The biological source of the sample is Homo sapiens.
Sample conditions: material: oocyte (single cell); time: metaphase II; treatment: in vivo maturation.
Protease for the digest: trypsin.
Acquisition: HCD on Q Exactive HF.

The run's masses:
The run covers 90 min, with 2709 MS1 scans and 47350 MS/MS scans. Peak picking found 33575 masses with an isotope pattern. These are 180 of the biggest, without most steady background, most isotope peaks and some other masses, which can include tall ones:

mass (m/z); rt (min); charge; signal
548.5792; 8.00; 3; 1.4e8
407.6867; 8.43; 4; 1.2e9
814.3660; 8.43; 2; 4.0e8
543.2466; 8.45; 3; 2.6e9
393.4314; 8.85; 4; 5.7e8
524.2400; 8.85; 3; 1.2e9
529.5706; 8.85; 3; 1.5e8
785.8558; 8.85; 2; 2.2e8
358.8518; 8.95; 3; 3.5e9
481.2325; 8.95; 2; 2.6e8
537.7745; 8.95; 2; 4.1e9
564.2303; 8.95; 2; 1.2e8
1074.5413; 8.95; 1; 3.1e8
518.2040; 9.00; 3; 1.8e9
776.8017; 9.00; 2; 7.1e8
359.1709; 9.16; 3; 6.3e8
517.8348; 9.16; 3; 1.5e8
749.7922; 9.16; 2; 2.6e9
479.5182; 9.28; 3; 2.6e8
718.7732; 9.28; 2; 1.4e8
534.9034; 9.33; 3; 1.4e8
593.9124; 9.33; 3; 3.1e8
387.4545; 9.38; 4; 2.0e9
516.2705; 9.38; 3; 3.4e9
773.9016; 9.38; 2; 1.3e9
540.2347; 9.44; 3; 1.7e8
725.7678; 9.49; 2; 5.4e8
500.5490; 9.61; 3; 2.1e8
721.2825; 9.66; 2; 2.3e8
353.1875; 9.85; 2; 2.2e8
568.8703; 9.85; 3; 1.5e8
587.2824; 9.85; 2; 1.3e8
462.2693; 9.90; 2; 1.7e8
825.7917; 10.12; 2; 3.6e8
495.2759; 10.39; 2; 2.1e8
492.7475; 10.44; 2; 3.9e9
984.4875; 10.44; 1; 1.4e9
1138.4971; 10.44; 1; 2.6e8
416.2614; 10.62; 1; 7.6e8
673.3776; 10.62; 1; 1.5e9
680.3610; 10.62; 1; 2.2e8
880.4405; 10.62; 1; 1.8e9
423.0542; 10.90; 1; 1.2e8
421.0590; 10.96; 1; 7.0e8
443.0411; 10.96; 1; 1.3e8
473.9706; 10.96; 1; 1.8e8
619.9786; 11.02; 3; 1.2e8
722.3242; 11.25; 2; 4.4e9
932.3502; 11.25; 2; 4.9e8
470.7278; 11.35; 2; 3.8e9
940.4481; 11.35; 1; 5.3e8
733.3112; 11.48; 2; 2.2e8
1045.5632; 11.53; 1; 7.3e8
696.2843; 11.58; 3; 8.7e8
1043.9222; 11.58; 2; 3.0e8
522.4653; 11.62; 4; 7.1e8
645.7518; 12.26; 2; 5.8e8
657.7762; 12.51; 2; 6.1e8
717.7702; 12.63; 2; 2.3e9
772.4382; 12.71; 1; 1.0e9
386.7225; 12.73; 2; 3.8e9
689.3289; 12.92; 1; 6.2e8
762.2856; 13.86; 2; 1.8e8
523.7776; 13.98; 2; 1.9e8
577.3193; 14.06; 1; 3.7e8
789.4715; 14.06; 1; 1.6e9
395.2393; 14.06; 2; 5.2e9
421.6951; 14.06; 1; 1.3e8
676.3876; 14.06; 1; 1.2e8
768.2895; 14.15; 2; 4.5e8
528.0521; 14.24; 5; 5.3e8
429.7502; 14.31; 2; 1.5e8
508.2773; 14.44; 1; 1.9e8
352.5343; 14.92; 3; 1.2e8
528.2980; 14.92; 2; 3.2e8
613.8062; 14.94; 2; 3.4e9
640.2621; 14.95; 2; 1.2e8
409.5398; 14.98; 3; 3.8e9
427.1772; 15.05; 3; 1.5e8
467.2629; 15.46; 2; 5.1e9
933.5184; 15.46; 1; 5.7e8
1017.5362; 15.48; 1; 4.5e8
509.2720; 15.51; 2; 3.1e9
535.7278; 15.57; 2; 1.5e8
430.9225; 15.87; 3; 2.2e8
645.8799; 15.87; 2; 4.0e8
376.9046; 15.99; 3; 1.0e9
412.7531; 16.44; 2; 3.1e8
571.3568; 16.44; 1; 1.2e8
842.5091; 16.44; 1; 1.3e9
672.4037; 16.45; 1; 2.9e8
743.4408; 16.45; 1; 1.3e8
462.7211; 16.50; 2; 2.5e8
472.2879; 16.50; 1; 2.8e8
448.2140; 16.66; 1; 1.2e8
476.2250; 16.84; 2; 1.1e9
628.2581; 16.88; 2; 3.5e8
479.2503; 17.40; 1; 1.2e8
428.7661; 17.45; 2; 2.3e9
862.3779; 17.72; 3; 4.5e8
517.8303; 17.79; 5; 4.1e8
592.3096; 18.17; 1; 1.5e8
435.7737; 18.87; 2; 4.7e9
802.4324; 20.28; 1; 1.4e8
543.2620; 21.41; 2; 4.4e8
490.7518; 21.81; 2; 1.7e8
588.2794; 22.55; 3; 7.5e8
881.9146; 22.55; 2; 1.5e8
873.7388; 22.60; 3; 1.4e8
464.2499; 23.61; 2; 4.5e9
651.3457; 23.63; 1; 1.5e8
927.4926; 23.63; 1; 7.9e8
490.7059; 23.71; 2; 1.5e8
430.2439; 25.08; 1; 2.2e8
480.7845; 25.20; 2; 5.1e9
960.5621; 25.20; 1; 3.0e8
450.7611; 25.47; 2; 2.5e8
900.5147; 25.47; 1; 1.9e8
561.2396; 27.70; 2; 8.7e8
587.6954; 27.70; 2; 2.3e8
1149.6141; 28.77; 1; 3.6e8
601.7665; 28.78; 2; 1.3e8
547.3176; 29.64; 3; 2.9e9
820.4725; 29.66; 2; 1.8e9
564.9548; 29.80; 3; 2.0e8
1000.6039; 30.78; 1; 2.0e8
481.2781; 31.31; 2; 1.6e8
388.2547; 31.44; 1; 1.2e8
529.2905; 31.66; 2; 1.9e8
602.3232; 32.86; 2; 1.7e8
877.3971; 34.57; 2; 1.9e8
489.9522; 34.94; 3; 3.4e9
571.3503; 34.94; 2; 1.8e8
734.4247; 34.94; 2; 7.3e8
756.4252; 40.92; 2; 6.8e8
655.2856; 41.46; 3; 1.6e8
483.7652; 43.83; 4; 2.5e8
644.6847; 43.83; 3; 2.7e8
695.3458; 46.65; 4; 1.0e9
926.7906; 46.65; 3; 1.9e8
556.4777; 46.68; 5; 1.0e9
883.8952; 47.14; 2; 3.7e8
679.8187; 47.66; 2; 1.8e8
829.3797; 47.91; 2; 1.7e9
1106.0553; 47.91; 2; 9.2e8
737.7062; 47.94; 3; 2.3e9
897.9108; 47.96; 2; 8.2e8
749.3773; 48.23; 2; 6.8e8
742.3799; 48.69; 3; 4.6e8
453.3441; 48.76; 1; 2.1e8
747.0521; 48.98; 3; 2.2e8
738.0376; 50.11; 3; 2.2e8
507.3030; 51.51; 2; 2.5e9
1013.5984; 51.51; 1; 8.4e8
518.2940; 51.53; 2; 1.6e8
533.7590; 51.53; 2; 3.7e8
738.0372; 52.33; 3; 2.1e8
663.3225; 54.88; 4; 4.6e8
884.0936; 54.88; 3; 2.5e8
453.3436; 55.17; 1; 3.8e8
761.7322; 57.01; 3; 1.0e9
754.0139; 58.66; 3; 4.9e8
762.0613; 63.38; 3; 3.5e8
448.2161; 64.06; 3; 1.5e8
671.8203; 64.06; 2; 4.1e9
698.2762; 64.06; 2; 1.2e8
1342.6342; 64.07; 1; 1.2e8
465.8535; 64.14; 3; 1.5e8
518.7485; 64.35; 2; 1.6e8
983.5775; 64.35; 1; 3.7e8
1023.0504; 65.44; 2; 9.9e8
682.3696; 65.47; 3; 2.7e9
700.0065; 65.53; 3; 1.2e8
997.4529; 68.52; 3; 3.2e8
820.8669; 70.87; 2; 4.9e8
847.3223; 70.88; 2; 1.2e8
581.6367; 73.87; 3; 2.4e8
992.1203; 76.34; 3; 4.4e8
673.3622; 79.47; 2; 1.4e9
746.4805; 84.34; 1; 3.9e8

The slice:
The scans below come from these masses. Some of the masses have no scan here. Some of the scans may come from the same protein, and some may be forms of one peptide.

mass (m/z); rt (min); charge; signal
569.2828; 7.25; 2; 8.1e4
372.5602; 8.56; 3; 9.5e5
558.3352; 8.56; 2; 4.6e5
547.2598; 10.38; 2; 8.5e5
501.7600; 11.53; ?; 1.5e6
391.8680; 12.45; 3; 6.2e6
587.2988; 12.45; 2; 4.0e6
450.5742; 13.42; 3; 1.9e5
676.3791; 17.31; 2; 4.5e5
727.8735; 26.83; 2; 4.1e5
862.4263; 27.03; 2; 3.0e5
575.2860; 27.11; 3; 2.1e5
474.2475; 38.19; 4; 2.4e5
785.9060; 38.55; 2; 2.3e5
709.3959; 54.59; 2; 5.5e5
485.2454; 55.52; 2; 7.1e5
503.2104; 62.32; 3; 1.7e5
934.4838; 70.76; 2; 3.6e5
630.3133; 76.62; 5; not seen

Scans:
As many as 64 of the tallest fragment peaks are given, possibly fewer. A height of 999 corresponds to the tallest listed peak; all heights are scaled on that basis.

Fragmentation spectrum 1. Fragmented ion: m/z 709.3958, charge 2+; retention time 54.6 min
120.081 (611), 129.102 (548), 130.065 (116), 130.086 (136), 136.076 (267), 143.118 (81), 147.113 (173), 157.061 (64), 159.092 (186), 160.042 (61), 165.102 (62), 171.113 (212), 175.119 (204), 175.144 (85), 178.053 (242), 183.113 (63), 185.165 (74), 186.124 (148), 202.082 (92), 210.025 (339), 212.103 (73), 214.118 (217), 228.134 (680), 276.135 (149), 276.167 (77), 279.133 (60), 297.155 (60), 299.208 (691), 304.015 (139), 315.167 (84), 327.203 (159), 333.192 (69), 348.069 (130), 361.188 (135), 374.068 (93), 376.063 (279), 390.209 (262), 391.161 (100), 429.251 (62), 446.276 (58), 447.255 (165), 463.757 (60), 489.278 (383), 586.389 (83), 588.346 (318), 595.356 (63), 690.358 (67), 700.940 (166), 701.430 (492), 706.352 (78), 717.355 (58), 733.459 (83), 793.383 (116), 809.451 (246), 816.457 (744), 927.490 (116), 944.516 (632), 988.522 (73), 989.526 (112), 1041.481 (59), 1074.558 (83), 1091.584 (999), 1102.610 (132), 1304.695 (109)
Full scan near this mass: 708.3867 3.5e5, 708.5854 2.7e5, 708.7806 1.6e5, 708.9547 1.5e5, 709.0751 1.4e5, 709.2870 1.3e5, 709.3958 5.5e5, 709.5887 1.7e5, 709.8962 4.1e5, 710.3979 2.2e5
Ion assignments:
| m/z | ion |
|---|---|
| 175.12 | y1+ |
| 276.17 | y2+ |
| 390.21 | y3+ |
| 489.28 | y4+ |
| 588.35 | y5+ |
| 701.43 | y6+ |
| 816.46 | y7+ |
| 944.52 | y8+ |
| 1091.58 | y9+ |
| 1304.70 | y12+ |
| 171.11 | b2+ |
| 228.13 | b3+ |
| 327.20 | b4+ |
| 717.36 | b7+ |
| 927.49 | y8-NH3+ |
| 463.76 | y8-H2O++ |
| 1074.56 | y9-NH3+ |
| 143.12 | a2+ |
| 299.21 | a4+ |
| 186.12 | internal-VN-CO |
| 214.12 | internal-VN |
| 276.14 | internal-FQ |
| 297.16 | internal-VNT-H2O |
| 315.17 | internal-VNT |
| 361.19 | internal-GGVF |
| 391.16 | internal-FQD |
| 120.08 | F immonium |
Leading candidate: IGGVFQDLVVNTR
Estimated confidence: 0.99

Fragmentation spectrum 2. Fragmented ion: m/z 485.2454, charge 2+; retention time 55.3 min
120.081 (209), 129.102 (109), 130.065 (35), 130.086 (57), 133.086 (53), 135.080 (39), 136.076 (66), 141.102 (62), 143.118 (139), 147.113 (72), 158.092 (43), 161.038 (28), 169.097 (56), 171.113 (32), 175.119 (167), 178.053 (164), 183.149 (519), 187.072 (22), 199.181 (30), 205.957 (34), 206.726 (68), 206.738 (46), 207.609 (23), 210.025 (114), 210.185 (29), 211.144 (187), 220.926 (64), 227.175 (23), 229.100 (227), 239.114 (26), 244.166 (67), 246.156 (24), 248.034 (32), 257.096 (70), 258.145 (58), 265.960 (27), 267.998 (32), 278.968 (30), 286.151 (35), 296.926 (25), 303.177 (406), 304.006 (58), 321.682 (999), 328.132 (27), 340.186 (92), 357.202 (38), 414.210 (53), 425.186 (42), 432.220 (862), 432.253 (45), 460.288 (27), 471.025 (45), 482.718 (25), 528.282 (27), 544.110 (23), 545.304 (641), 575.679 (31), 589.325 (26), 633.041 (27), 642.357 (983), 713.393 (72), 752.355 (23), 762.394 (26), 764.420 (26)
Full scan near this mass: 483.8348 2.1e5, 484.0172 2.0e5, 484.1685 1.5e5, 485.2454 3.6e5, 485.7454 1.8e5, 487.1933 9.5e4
Ion assignments:
| m/z | ion |
|---|---|
| 175.12 | y1+ |
| 246.16 | y2+ |
| 303.18 | y3+ |
| 432.22 | y4+ |
| 545.30 | y5+ |
| 642.36 | y6+ |
| 321.68 | y6++ |
| 713.39 | y7+ |
| 357.20 | y7++ |
| 257.10 | b2+ |
| 328.13 | b3+ |
| 425.19 | b4+ |
| 158.09 | y1-NH3+ |
| 286.15 | y3-NH3+ |
| 414.21 | y4-H2O+ |
| 207.61 | y4-H2O++ |
| 528.28 | y5-NH3+ |
| 229.10 | a2+ |
| 141.10 | internal-AP-CO |
| 169.10 | internal-AP |
| 183.15 | internal-PL-CO |
| 187.07 | internal-EG |
| 211.14 | internal-PL |
| 340.19 | internal-PLE |
Leading candidate: C[Pyro-carbamidomethyl]LAPLEGAR
Estimated confidence: 0.75

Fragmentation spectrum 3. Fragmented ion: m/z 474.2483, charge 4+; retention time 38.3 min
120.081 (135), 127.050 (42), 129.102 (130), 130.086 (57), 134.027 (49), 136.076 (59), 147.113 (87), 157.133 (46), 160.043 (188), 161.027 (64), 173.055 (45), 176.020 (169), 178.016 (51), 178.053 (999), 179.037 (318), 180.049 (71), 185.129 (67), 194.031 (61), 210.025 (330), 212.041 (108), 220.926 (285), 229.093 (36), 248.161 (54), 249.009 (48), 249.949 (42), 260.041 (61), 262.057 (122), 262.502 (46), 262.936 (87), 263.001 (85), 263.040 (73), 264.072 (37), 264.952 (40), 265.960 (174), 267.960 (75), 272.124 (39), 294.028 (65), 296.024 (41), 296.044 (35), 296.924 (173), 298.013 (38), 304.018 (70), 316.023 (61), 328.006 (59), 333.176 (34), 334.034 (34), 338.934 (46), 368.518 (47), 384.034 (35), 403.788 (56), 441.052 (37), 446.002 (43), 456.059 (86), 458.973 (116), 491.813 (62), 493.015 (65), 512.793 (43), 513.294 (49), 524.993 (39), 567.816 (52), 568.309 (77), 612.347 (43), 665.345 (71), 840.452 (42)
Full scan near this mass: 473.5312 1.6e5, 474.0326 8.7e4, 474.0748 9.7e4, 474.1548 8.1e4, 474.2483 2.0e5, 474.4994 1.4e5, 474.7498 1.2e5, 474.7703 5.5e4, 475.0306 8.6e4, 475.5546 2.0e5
Ion assignments:
| m/z | ion |
|---|---|
| 147.11 | y1+ |
| 612.35 | y5+ |
| 840.45 | y7+ |
| 512.79 | y9++ |
| 173.06 | b2+ |
| 272.12 | b3+ |
| 129.10 | y1-H2O+ |
| 130.09 | y1-NH3+ |
| 567.82 | y10-H2O++ |
| 568.31 | y10-NH3++ |
| 513.29 | y9++ iso1 |
Leading candidate: DGVGDGQLQALLDHEAKK
Estimated confidence: 0.90

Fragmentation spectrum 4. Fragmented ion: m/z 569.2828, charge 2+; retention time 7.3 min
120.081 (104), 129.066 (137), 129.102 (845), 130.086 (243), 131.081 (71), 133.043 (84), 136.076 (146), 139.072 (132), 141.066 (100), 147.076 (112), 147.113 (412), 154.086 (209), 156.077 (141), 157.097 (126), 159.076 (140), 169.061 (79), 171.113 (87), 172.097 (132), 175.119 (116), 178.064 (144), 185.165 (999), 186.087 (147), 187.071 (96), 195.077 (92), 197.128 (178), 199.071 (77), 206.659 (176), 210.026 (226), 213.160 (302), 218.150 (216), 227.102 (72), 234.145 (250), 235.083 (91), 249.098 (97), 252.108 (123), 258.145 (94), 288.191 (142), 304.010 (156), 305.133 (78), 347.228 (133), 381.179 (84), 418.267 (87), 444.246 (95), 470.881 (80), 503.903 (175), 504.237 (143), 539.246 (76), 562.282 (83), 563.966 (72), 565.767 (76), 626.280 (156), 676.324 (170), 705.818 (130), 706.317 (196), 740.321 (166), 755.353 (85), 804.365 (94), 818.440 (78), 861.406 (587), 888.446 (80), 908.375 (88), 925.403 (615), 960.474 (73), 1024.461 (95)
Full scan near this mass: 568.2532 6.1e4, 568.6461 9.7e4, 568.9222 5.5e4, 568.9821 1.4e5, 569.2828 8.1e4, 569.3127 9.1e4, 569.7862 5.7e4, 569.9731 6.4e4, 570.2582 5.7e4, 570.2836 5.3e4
Ion assignments:
| m/z | ion |
|---|---|
| 147.11 | y1+ |
| 381.18 | y3+ |
| 539.25 | y5+ |
| 626.28 | y6+ |
| 740.32 | y7+ |
| 925.40 | y9+ |
| 1024.46 | y10+ |
| 213.16 | b2+ |
| 129.10 | y1-H2O+ |
| 130.09 | y1-NH3+ |
| 562.28 | y6-CH4SO+ |
| 305.13 | y6-NH3++ |
| 676.32 | y7-CH4SO+ |
| 861.41 | y9-CH4SO+ |
| 908.38 | y9-NH3+ |
| 960.47 | y10-CH4SO+ |
| 185.17 | a2+ |
Leading candidate: IVGQNSGTSM[Oxidation]K
Estimated confidence: 0.99

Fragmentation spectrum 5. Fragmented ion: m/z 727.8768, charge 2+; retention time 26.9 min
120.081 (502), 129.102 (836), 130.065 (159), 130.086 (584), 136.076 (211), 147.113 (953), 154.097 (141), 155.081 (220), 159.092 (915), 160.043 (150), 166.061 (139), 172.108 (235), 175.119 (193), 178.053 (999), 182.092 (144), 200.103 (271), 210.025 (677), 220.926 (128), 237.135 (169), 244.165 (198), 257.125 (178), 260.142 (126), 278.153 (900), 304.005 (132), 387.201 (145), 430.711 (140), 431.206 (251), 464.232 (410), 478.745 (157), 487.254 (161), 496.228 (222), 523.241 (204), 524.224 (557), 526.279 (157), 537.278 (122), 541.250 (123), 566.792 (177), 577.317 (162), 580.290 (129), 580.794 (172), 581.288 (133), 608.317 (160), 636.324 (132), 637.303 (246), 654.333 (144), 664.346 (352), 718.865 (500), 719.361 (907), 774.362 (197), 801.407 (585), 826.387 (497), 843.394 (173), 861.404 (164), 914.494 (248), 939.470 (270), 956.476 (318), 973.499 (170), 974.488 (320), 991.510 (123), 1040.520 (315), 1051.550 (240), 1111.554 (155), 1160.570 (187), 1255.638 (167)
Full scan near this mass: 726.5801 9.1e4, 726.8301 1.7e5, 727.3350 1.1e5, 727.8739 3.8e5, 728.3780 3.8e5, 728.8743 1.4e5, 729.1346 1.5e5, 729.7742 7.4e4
Ion assignments:
| m/z | ion |
|---|---|
| 147.11 | y1+ |
| 278.15 | y2+ |
| 464.23 | y3+ |
| 577.32 | y4+ |
| 664.35 | y5+ |
| 801.41 | y6+ |
| 914.49 | y7+ |
| 1051.55 | y8+ |
| 526.28 | y8++ |
| 1255.64 | y10+ |
| 200.10 | b2+ |
| 257.13 | b3+ |
| 541.25 | b5+ |
| 654.33 | b6+ |
| 991.51 | b9+ |
| 129.10 | y1-H2O+ |
| 130.09 | y1-NH3+ |
| 260.14 | y2-H2O+ |
| 182.09 | b2-H2O+ |
| 523.24 | b5-H2O+ |
| 524.22 | b5-NH3+ |
| 636.32 | b6-H2O+ |
| 637.30 | b6-NH3+ |
| 774.36 | b7-NH3+ |
| 861.40 | b8-NH3+ |
| 430.71 | b8-H2O++ |
| 431.21 | b8-NH3++ |
| 973.50 | b9-H2O+ |
| 974.49 | b9-NH3+ |
| 487.25 | b9-H2O++ |
| 1160.57 | b10-NH3+ |
| 580.29 | b10-H2O++ |
| 172.11 | a2+ |
| 718.87 | prec-H2O++ |
| 719.36 | prec-NH3++ |
| 387.20 | internal-SLW |
| 120.08 | F immonium |
| 159.09 | W immonium |
| 580.79 | b10-H2O++ iso1 |
Leading candidate: QAGFHIHSLWMK
Estimated confidence: 0.90

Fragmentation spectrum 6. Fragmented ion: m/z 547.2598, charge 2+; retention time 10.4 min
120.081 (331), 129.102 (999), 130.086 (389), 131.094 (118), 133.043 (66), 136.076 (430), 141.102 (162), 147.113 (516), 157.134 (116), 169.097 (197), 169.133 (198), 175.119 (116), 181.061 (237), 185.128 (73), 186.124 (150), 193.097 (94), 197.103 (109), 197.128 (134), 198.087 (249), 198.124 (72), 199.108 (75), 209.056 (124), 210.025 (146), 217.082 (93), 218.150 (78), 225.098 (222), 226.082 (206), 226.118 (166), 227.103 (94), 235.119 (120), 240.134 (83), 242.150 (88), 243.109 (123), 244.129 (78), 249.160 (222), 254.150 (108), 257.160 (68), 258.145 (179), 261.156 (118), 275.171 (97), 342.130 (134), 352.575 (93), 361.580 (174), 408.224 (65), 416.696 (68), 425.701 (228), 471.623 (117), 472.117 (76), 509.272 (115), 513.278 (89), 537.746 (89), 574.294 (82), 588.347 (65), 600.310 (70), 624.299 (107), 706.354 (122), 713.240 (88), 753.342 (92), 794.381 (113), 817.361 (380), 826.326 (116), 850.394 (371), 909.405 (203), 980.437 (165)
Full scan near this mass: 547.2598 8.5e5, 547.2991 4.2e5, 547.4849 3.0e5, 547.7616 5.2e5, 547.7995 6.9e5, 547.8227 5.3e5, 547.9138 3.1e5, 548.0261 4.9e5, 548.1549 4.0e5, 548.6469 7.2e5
Ion assignments:
| m/z | ion |
|---|---|
| 147.11 | y1+ |
| 261.16 | y2+ |
| 408.22 | y3+ |
| 509.27 | y4+ |
| 624.30 | y5+ |
| 753.34 | y6+ |
| 850.39 | y7+ |
| 425.70 | y7++ |
| 243.11 | b2+ |
| 129.10 | y1-H2O+ |
| 130.09 | y1-NH3+ |
| 244.13 | y2-NH3+ |
| 416.70 | y7-H2O++ |
| 225.10 | b2-H2O+ |
| 226.08 | b2-NH3+ |
| 537.75 | prec-H2O++ |
| 342.13 | internal-PED |
| 120.08 | F immonium |
Leading candidate: QNPEDTFNK isolated at M+1
Estimated confidence: 0.90

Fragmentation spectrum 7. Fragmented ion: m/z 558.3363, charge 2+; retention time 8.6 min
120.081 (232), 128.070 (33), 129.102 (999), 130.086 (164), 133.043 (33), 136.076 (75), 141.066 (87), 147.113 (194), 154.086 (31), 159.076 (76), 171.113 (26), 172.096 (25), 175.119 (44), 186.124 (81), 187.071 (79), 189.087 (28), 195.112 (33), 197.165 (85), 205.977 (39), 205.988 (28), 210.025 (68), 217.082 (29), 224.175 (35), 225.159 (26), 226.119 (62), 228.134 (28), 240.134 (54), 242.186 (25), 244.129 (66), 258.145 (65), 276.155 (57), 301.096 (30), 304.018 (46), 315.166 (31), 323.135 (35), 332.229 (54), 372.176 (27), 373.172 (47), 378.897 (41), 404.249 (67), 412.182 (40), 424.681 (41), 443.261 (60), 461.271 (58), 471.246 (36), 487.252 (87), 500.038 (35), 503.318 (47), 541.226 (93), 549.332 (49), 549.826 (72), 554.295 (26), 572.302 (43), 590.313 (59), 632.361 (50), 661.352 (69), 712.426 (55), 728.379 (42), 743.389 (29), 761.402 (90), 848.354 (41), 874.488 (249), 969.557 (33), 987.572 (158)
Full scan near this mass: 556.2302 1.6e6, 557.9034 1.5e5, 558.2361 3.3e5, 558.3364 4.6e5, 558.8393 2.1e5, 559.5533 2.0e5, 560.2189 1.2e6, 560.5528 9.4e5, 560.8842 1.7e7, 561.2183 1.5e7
Ion assignments:
| m/z | ion |
|---|---|
| 147.11 | y1+ |
| 276.16 | y2+ |
| 404.25 | y3+ |
| 503.32 | y4+ |
| 632.36 | y5+ |
| 761.40 | y6+ |
| 874.49 | y7+ |
| 987.57 | y8+ |
| 242.19 | b2+ |
| 712.43 | b6+ |
| 969.56 | b8+ |
| 129.10 | y1-H2O+ |
| 130.09 | y1-NH3+ |
| 258.15 | y2-H2O+ |
| 743.39 | y6-H2O+ |
| 224.18 | b2-H2O+ |
| 225.16 | b2-NH3+ |
| 549.33 | prec-H2O++ |
| 549.83 | prec-NH3++ |
| 372.18 | internal-LEE |
| 471.25 | internal-LEEV |
Leading candidate: KLLEEVKEK
Estimated confidence: 0.99

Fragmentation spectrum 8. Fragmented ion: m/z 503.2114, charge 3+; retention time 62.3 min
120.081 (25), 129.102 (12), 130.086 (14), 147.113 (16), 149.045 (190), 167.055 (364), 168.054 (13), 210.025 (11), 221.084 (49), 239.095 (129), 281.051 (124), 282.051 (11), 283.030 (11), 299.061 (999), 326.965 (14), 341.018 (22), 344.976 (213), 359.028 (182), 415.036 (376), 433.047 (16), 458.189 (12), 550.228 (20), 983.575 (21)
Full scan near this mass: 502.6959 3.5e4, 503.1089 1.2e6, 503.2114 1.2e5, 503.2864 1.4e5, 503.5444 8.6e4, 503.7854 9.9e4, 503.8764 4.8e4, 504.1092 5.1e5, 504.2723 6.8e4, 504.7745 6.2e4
Ion assignments:
| m/z | ion |
|---|---|
| 147.11 | y1+ |
| 550.23 | y5+ |
| 129.10 | y1-H2O+ |
| 130.09 | y1-NH3+ |
| 120.08 | F immonium |
Leading candidate: LFSVPDFVGDAC[Carbamidomethyl]K + an iron(III) ion in place of three protons (+52.911 Da) (site open)
Estimated confidence: 0.40

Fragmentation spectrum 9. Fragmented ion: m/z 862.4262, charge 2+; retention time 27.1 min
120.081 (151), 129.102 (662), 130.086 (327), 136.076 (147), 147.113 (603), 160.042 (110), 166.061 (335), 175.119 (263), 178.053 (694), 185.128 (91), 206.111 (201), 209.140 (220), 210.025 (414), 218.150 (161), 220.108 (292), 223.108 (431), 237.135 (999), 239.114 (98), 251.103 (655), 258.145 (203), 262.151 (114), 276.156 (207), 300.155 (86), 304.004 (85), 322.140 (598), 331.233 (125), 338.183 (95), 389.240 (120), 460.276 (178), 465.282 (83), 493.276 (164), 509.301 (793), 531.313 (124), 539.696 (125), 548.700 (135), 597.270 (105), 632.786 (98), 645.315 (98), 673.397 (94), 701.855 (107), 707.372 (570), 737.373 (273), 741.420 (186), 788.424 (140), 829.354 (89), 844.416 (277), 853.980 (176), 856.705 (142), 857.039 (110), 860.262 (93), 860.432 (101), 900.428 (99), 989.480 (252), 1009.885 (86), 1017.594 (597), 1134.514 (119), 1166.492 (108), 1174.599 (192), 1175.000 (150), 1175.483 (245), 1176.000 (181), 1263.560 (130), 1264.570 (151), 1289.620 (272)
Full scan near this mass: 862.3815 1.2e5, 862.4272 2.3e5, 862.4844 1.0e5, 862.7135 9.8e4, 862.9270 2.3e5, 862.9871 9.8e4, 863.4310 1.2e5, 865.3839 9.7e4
Ion assignments:
| m/z | ion |
|---|---|
| 147.11 | y1+ |
| 276.16 | y2+ |
| 389.24 | y3+ |
| 460.28 | y4+ |
| 531.31 | y5+ |
| 860.43 | y8+ |
| 989.48 | y9+ |
| 1174.60 | y11+ |
| 1289.62 | y12+ |
| 645.32 | y12++ |
| 701.86 | y13++ |
| 737.37 | y14++ |
| 251.10 | b2+ |
| 322.14 | b3+ |
| 597.27 | b11++ |
| 1264.57 | b12+ |
| 632.79 | b12++ |
| 129.10 | y1-H2O+ |
| 130.09 | y1-NH3+ |
| 258.15 | y2-H2O+ |
| 223.11 | a2+ |
| 300.16 | internal-ALD |
| 136.08 | Y immonium |
Leading candidate: SYALDGKEEAEAALEK
Estimated confidence: 0.99

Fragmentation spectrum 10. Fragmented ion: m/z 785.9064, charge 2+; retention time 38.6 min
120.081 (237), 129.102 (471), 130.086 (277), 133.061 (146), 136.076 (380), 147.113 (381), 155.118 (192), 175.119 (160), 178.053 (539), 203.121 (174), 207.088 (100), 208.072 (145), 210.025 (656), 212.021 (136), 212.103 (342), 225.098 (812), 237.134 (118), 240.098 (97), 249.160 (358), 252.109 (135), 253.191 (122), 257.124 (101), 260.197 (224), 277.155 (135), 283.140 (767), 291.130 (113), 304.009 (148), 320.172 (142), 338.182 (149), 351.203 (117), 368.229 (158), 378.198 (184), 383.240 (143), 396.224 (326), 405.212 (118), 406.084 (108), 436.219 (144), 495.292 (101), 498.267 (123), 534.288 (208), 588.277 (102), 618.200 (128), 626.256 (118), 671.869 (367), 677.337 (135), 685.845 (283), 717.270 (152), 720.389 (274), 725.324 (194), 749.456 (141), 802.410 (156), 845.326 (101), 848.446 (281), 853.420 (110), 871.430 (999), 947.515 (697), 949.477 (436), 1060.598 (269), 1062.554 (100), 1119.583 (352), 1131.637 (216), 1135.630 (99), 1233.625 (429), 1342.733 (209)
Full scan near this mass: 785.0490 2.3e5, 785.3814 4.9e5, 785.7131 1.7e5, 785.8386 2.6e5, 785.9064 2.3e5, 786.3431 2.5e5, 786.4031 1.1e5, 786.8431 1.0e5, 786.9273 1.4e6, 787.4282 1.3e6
Ion assignments:
| m/z | ion |
|---|---|
| 175.12 | y1+ |
| 588.28 | y4+ |
| 802.41 | y6+ |
| 949.48 | y7+ |
| 1062.55 | y8+ |
| 1119.58 | y9+ |
| 685.85 | y11++ |
| 338.18 | b3+ |
| 1233.63 | b11+ |
| 677.34 | y11-NH3++ |
| 320.17 | b3-H2O+ |
| 853.42 | b8-NH3+ |
| 120.08 | F immonium |
| 136.08 | Y immonium |
Leading candidate: LSHNGIFTLYSYR
Estimated confidence: 0.99
Probably mixed in: SHM[Oxidation]MDVQGSTQDSAIKDFVLK (3+, m/z 785.05): y1+ 147.11, b2+ 225.10, y2+ 260.20, b5+ 618.20, b6+ 717.27, y6+ 749.46, b7+ 845.33, y10+ 1135.63

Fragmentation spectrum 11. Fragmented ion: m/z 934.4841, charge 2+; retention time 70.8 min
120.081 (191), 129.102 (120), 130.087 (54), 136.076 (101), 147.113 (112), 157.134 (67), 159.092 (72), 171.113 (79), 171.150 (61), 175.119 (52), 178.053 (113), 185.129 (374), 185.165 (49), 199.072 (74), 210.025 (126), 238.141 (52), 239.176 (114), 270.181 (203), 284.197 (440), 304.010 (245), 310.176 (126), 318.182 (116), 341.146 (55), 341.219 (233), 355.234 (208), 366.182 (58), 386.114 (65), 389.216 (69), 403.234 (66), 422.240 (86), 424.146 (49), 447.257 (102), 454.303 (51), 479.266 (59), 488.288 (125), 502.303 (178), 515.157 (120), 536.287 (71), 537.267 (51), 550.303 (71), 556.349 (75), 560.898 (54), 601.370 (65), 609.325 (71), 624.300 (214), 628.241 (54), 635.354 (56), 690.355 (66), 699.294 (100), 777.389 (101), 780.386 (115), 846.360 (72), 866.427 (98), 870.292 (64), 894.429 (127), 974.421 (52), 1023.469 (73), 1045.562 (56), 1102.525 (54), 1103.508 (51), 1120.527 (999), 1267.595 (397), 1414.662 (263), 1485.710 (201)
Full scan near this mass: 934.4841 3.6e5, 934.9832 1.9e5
Ion assignments:
| m/z | ion |
|---|---|
| 147.11 | y1+ |
| 422.24 | y3+ |
| 537.27 | y4+ |
| 624.30 | y5+ |
| 780.39 | y7+ |
| 894.43 | y8+ |
| 1023.47 | y9+ |
| 1120.53 | y10+ |
| 1267.60 | y11+ |
| 1414.66 | y12+ |
| 1485.71 | y13+ |
| 185.13 | b2+ |
| 284.20 | b3+ |
| 454.30 | b5+ |
| 601.37 | b6+ |
| 129.10 | y1-H2O+ |
| 130.09 | y1-NH3+ |
| 1102.53 | y10-H2O+ |
| 1103.51 | y10-NH3+ |
| 157.13 | a2+ |
| 171.11 | internal-AV |
| 270.18 | internal-AVV |
| 318.18 | internal-VAF |
| 341.15 | internal-PEN |
| 341.22 | internal-AVVA |
| 366.18 | internal-AFF |
| 120.08 | F immonium |
Leading candidate: IAVVAFFPENGVSDFQK
Estimated confidence: 0.99

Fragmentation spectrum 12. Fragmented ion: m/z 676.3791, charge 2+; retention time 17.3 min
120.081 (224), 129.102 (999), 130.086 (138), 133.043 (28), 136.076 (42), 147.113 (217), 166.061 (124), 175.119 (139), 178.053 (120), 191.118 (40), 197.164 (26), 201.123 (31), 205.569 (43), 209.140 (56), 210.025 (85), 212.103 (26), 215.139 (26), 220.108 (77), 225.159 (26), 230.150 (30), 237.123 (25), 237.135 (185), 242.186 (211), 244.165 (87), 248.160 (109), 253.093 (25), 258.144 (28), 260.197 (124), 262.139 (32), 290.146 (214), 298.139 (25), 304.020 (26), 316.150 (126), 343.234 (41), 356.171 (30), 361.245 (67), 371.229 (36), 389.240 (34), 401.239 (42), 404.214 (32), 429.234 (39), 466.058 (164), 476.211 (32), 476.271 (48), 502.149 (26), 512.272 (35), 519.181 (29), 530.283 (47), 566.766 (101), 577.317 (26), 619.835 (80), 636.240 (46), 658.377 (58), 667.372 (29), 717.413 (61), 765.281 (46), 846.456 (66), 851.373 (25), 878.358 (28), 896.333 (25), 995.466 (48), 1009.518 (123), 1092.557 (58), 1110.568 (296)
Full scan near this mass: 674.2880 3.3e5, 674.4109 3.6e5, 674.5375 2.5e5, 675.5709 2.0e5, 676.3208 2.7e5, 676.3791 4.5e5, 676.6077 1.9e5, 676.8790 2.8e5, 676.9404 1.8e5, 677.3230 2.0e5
Ion assignments:
| m/z | ion |
|---|---|
| 147.11 | y1+ |
| 260.20 | y2+ |
| 389.24 | y3+ |
| 717.41 | y6+ |
| 846.46 | y7+ |
| 1009.52 | y8+ |
| 1110.57 | y9+ |
| 619.84 | y10++ |
| 242.19 | b2+ |
| 343.23 | b3+ |
| 1092.56 | b9+ |
| 129.10 | y1-H2O+ |
| 130.09 | y1-NH3+ |
| 371.23 | y3-H2O+ |
| 225.16 | b2-NH3+ |
| 667.37 | prec-H2O++ |
| 136.08 | Y immonium |
Leading candidate: LKTYETNLEIK
Estimated confidence: 0.99

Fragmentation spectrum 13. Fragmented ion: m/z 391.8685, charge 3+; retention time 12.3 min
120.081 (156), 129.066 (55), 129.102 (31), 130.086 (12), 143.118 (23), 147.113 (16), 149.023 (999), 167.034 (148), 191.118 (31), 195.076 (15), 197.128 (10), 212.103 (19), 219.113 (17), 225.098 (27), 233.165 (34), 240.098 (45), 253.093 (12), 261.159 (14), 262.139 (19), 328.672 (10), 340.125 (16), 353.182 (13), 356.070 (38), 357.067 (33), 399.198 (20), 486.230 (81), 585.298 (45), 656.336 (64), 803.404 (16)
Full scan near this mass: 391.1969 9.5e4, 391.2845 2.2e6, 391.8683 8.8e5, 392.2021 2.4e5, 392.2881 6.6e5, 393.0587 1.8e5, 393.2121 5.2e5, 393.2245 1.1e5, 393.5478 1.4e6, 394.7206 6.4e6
Ion assignments:
| m/z | ion |
|---|---|
| 147.11 | y1+ |
| 262.14 | y2+ |
| 399.20 | y3+ |
| 486.23 | y4+ |
| 585.30 | y5+ |
| 656.34 | y6+ |
| 328.67 | y6++ |
| 803.40 | y7+ |
| 129.10 | y1-H2O+ |
| 130.09 | y1-NH3+ |
| 240.10 | b2-H2O+ |
| 353.18 | b3-H2O+ |
| 340.13 | internal-SHD |
| 120.08 | F immonium |
Leading candidate: EQLFAVSHDK
Estimated confidence: 0.99

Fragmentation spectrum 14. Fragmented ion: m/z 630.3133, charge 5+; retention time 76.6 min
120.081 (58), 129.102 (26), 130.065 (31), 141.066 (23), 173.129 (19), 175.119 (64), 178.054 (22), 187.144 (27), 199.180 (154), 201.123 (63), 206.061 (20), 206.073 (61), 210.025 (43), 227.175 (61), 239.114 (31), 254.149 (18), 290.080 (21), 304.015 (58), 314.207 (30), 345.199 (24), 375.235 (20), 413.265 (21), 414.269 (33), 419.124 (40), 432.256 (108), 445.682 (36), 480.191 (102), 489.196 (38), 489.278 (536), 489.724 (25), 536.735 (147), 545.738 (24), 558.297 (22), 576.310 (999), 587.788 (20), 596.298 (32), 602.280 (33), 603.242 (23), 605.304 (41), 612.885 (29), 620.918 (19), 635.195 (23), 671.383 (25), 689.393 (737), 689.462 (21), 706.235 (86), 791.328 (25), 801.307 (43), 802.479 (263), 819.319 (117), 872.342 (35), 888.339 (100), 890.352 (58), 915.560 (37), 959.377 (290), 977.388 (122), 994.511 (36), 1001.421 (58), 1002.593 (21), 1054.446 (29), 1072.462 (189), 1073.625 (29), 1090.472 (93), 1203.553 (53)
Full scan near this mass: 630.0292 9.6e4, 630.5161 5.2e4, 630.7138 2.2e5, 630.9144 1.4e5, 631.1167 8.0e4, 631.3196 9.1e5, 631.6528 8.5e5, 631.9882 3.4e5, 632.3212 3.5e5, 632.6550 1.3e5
Ion assignments:
| m/z | ion |
|---|---|
| 175.12 | y1+ |
| 375.24 | y3+ |
| 977.39 | b9+ |
| 1090.47 | b10+ |
| 1203.55 | b11+ |
| 959.38 | b9-H2O+ |
| 1072.46 | b10-H2O+ |
| 120.08 | F immonium |
Leading candidate: SELSGNMEELILALFMPPTYYDAWSLR isolated at M+1
Estimated confidence: 0.60

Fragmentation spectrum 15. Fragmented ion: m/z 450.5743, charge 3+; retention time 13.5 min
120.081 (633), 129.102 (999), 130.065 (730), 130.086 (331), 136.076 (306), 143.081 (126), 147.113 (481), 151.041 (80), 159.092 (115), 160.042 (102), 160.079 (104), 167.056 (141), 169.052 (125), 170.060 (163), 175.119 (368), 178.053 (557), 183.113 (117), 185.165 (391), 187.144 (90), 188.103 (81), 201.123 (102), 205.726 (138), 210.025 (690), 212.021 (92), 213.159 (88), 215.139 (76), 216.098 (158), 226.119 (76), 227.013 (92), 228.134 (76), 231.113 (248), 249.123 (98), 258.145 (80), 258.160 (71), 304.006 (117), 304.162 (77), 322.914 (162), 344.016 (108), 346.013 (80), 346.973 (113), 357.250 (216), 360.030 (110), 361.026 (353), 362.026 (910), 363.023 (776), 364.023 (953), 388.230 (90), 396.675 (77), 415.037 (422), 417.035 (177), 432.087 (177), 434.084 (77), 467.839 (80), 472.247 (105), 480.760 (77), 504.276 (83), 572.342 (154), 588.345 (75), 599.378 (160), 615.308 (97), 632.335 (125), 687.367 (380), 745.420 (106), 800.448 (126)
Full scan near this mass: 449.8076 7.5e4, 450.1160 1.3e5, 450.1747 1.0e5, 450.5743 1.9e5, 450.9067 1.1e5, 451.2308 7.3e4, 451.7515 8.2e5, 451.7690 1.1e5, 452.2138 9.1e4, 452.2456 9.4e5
Ion assignments:
| m/z | ion |
|---|---|
| 147.11 | y1+ |
| 504.28 | y4+ |
| 632.34 | y5+ |
| 745.42 | y6+ |
| 480.76 | y8++ |
| 129.10 | y1-H2O+ |
| 130.09 | y1-NH3+ |
| 615.31 | y5-NH3+ |
| 472.25 | y8-NH3++ |
| 249.12 | a2+ |
| 120.08 | F immonium |
Leading candidate: EFINTLQDNKK
Estimated confidence: 0.90

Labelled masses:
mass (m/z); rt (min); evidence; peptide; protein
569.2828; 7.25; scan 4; IVGQNSGTSM[Oxidation]K; THNSL1
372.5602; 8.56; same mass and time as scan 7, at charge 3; KLLEEVKEK; NLRP7
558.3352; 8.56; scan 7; KLLEEVKEK; NLRP7
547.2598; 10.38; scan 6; QNPEDTFNK isolated at M+1; PIWIL3
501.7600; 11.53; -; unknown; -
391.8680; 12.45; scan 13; EQLFAVSHDK; PITRM1
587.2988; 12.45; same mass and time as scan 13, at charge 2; EQLFAVSHDK; PITRM1
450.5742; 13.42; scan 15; EFINTLQDNKK; PIWIL3
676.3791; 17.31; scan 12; LKTYETNLEIK; NLRP7
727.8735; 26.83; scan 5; QAGFHIHSLWMK; NLRP5
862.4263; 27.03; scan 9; SYALDGKEEAEAALEK; RMDN3
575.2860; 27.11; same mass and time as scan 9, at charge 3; SYALDGKEEAEAALEK; RMDN3
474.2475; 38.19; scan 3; DGVGDGQLQALLDHEAKK; PIWIL3
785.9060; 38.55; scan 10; LSHNGIFTLYSYR; PITRM1
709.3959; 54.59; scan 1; IGGVFQDLVVNTR; PIWIL3
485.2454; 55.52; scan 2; C[Pyro-carbamidomethyl]LAPLEGAR (uncertain); A1BG, if the peptide is right
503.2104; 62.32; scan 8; LFSVPDFVGDAC[Carbamidomethyl]K + an iron(III) ion in place of three protons (+52.911 Da) (site open) (only a guess); MVP, if the peptide is right
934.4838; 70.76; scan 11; IAVVAFFPENGVSDFQK; THNSL1
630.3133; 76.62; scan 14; SELSGNMEELILALFMPPTYYDAWSLR isolated at M+1 (uncertain); ANXA7, if the peptide is right

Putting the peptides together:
- Scans 1, 3, 6 and 15: 4 peptides of Piwi-like protein 3 (PIWIL3, Q7Z3Z3). These scans cover residues 95-107, 341-349, 438-448 and 724-741 of its 882 residues.
- Scans 4 and 11: 2 peptides of Threonine synthase-like 1 (THNSL1, Q8IYQ7). These scans cover residues 173-183 and 401-417 of its 743 residues.
- Scans 7 and 12: 2 peptides of NACHT, LRR and PYD domains-containing protein 7 (NLRP7, Q8WX94). These scans cover residues 938-957 of its 980 residues.
- Scans 10 and 13: 2 peptides of Presequence protease, mitochondrial (PITRM1, Q5JRX3). These scans cover residues 912-924 and 991-1000 of its 1037 residues.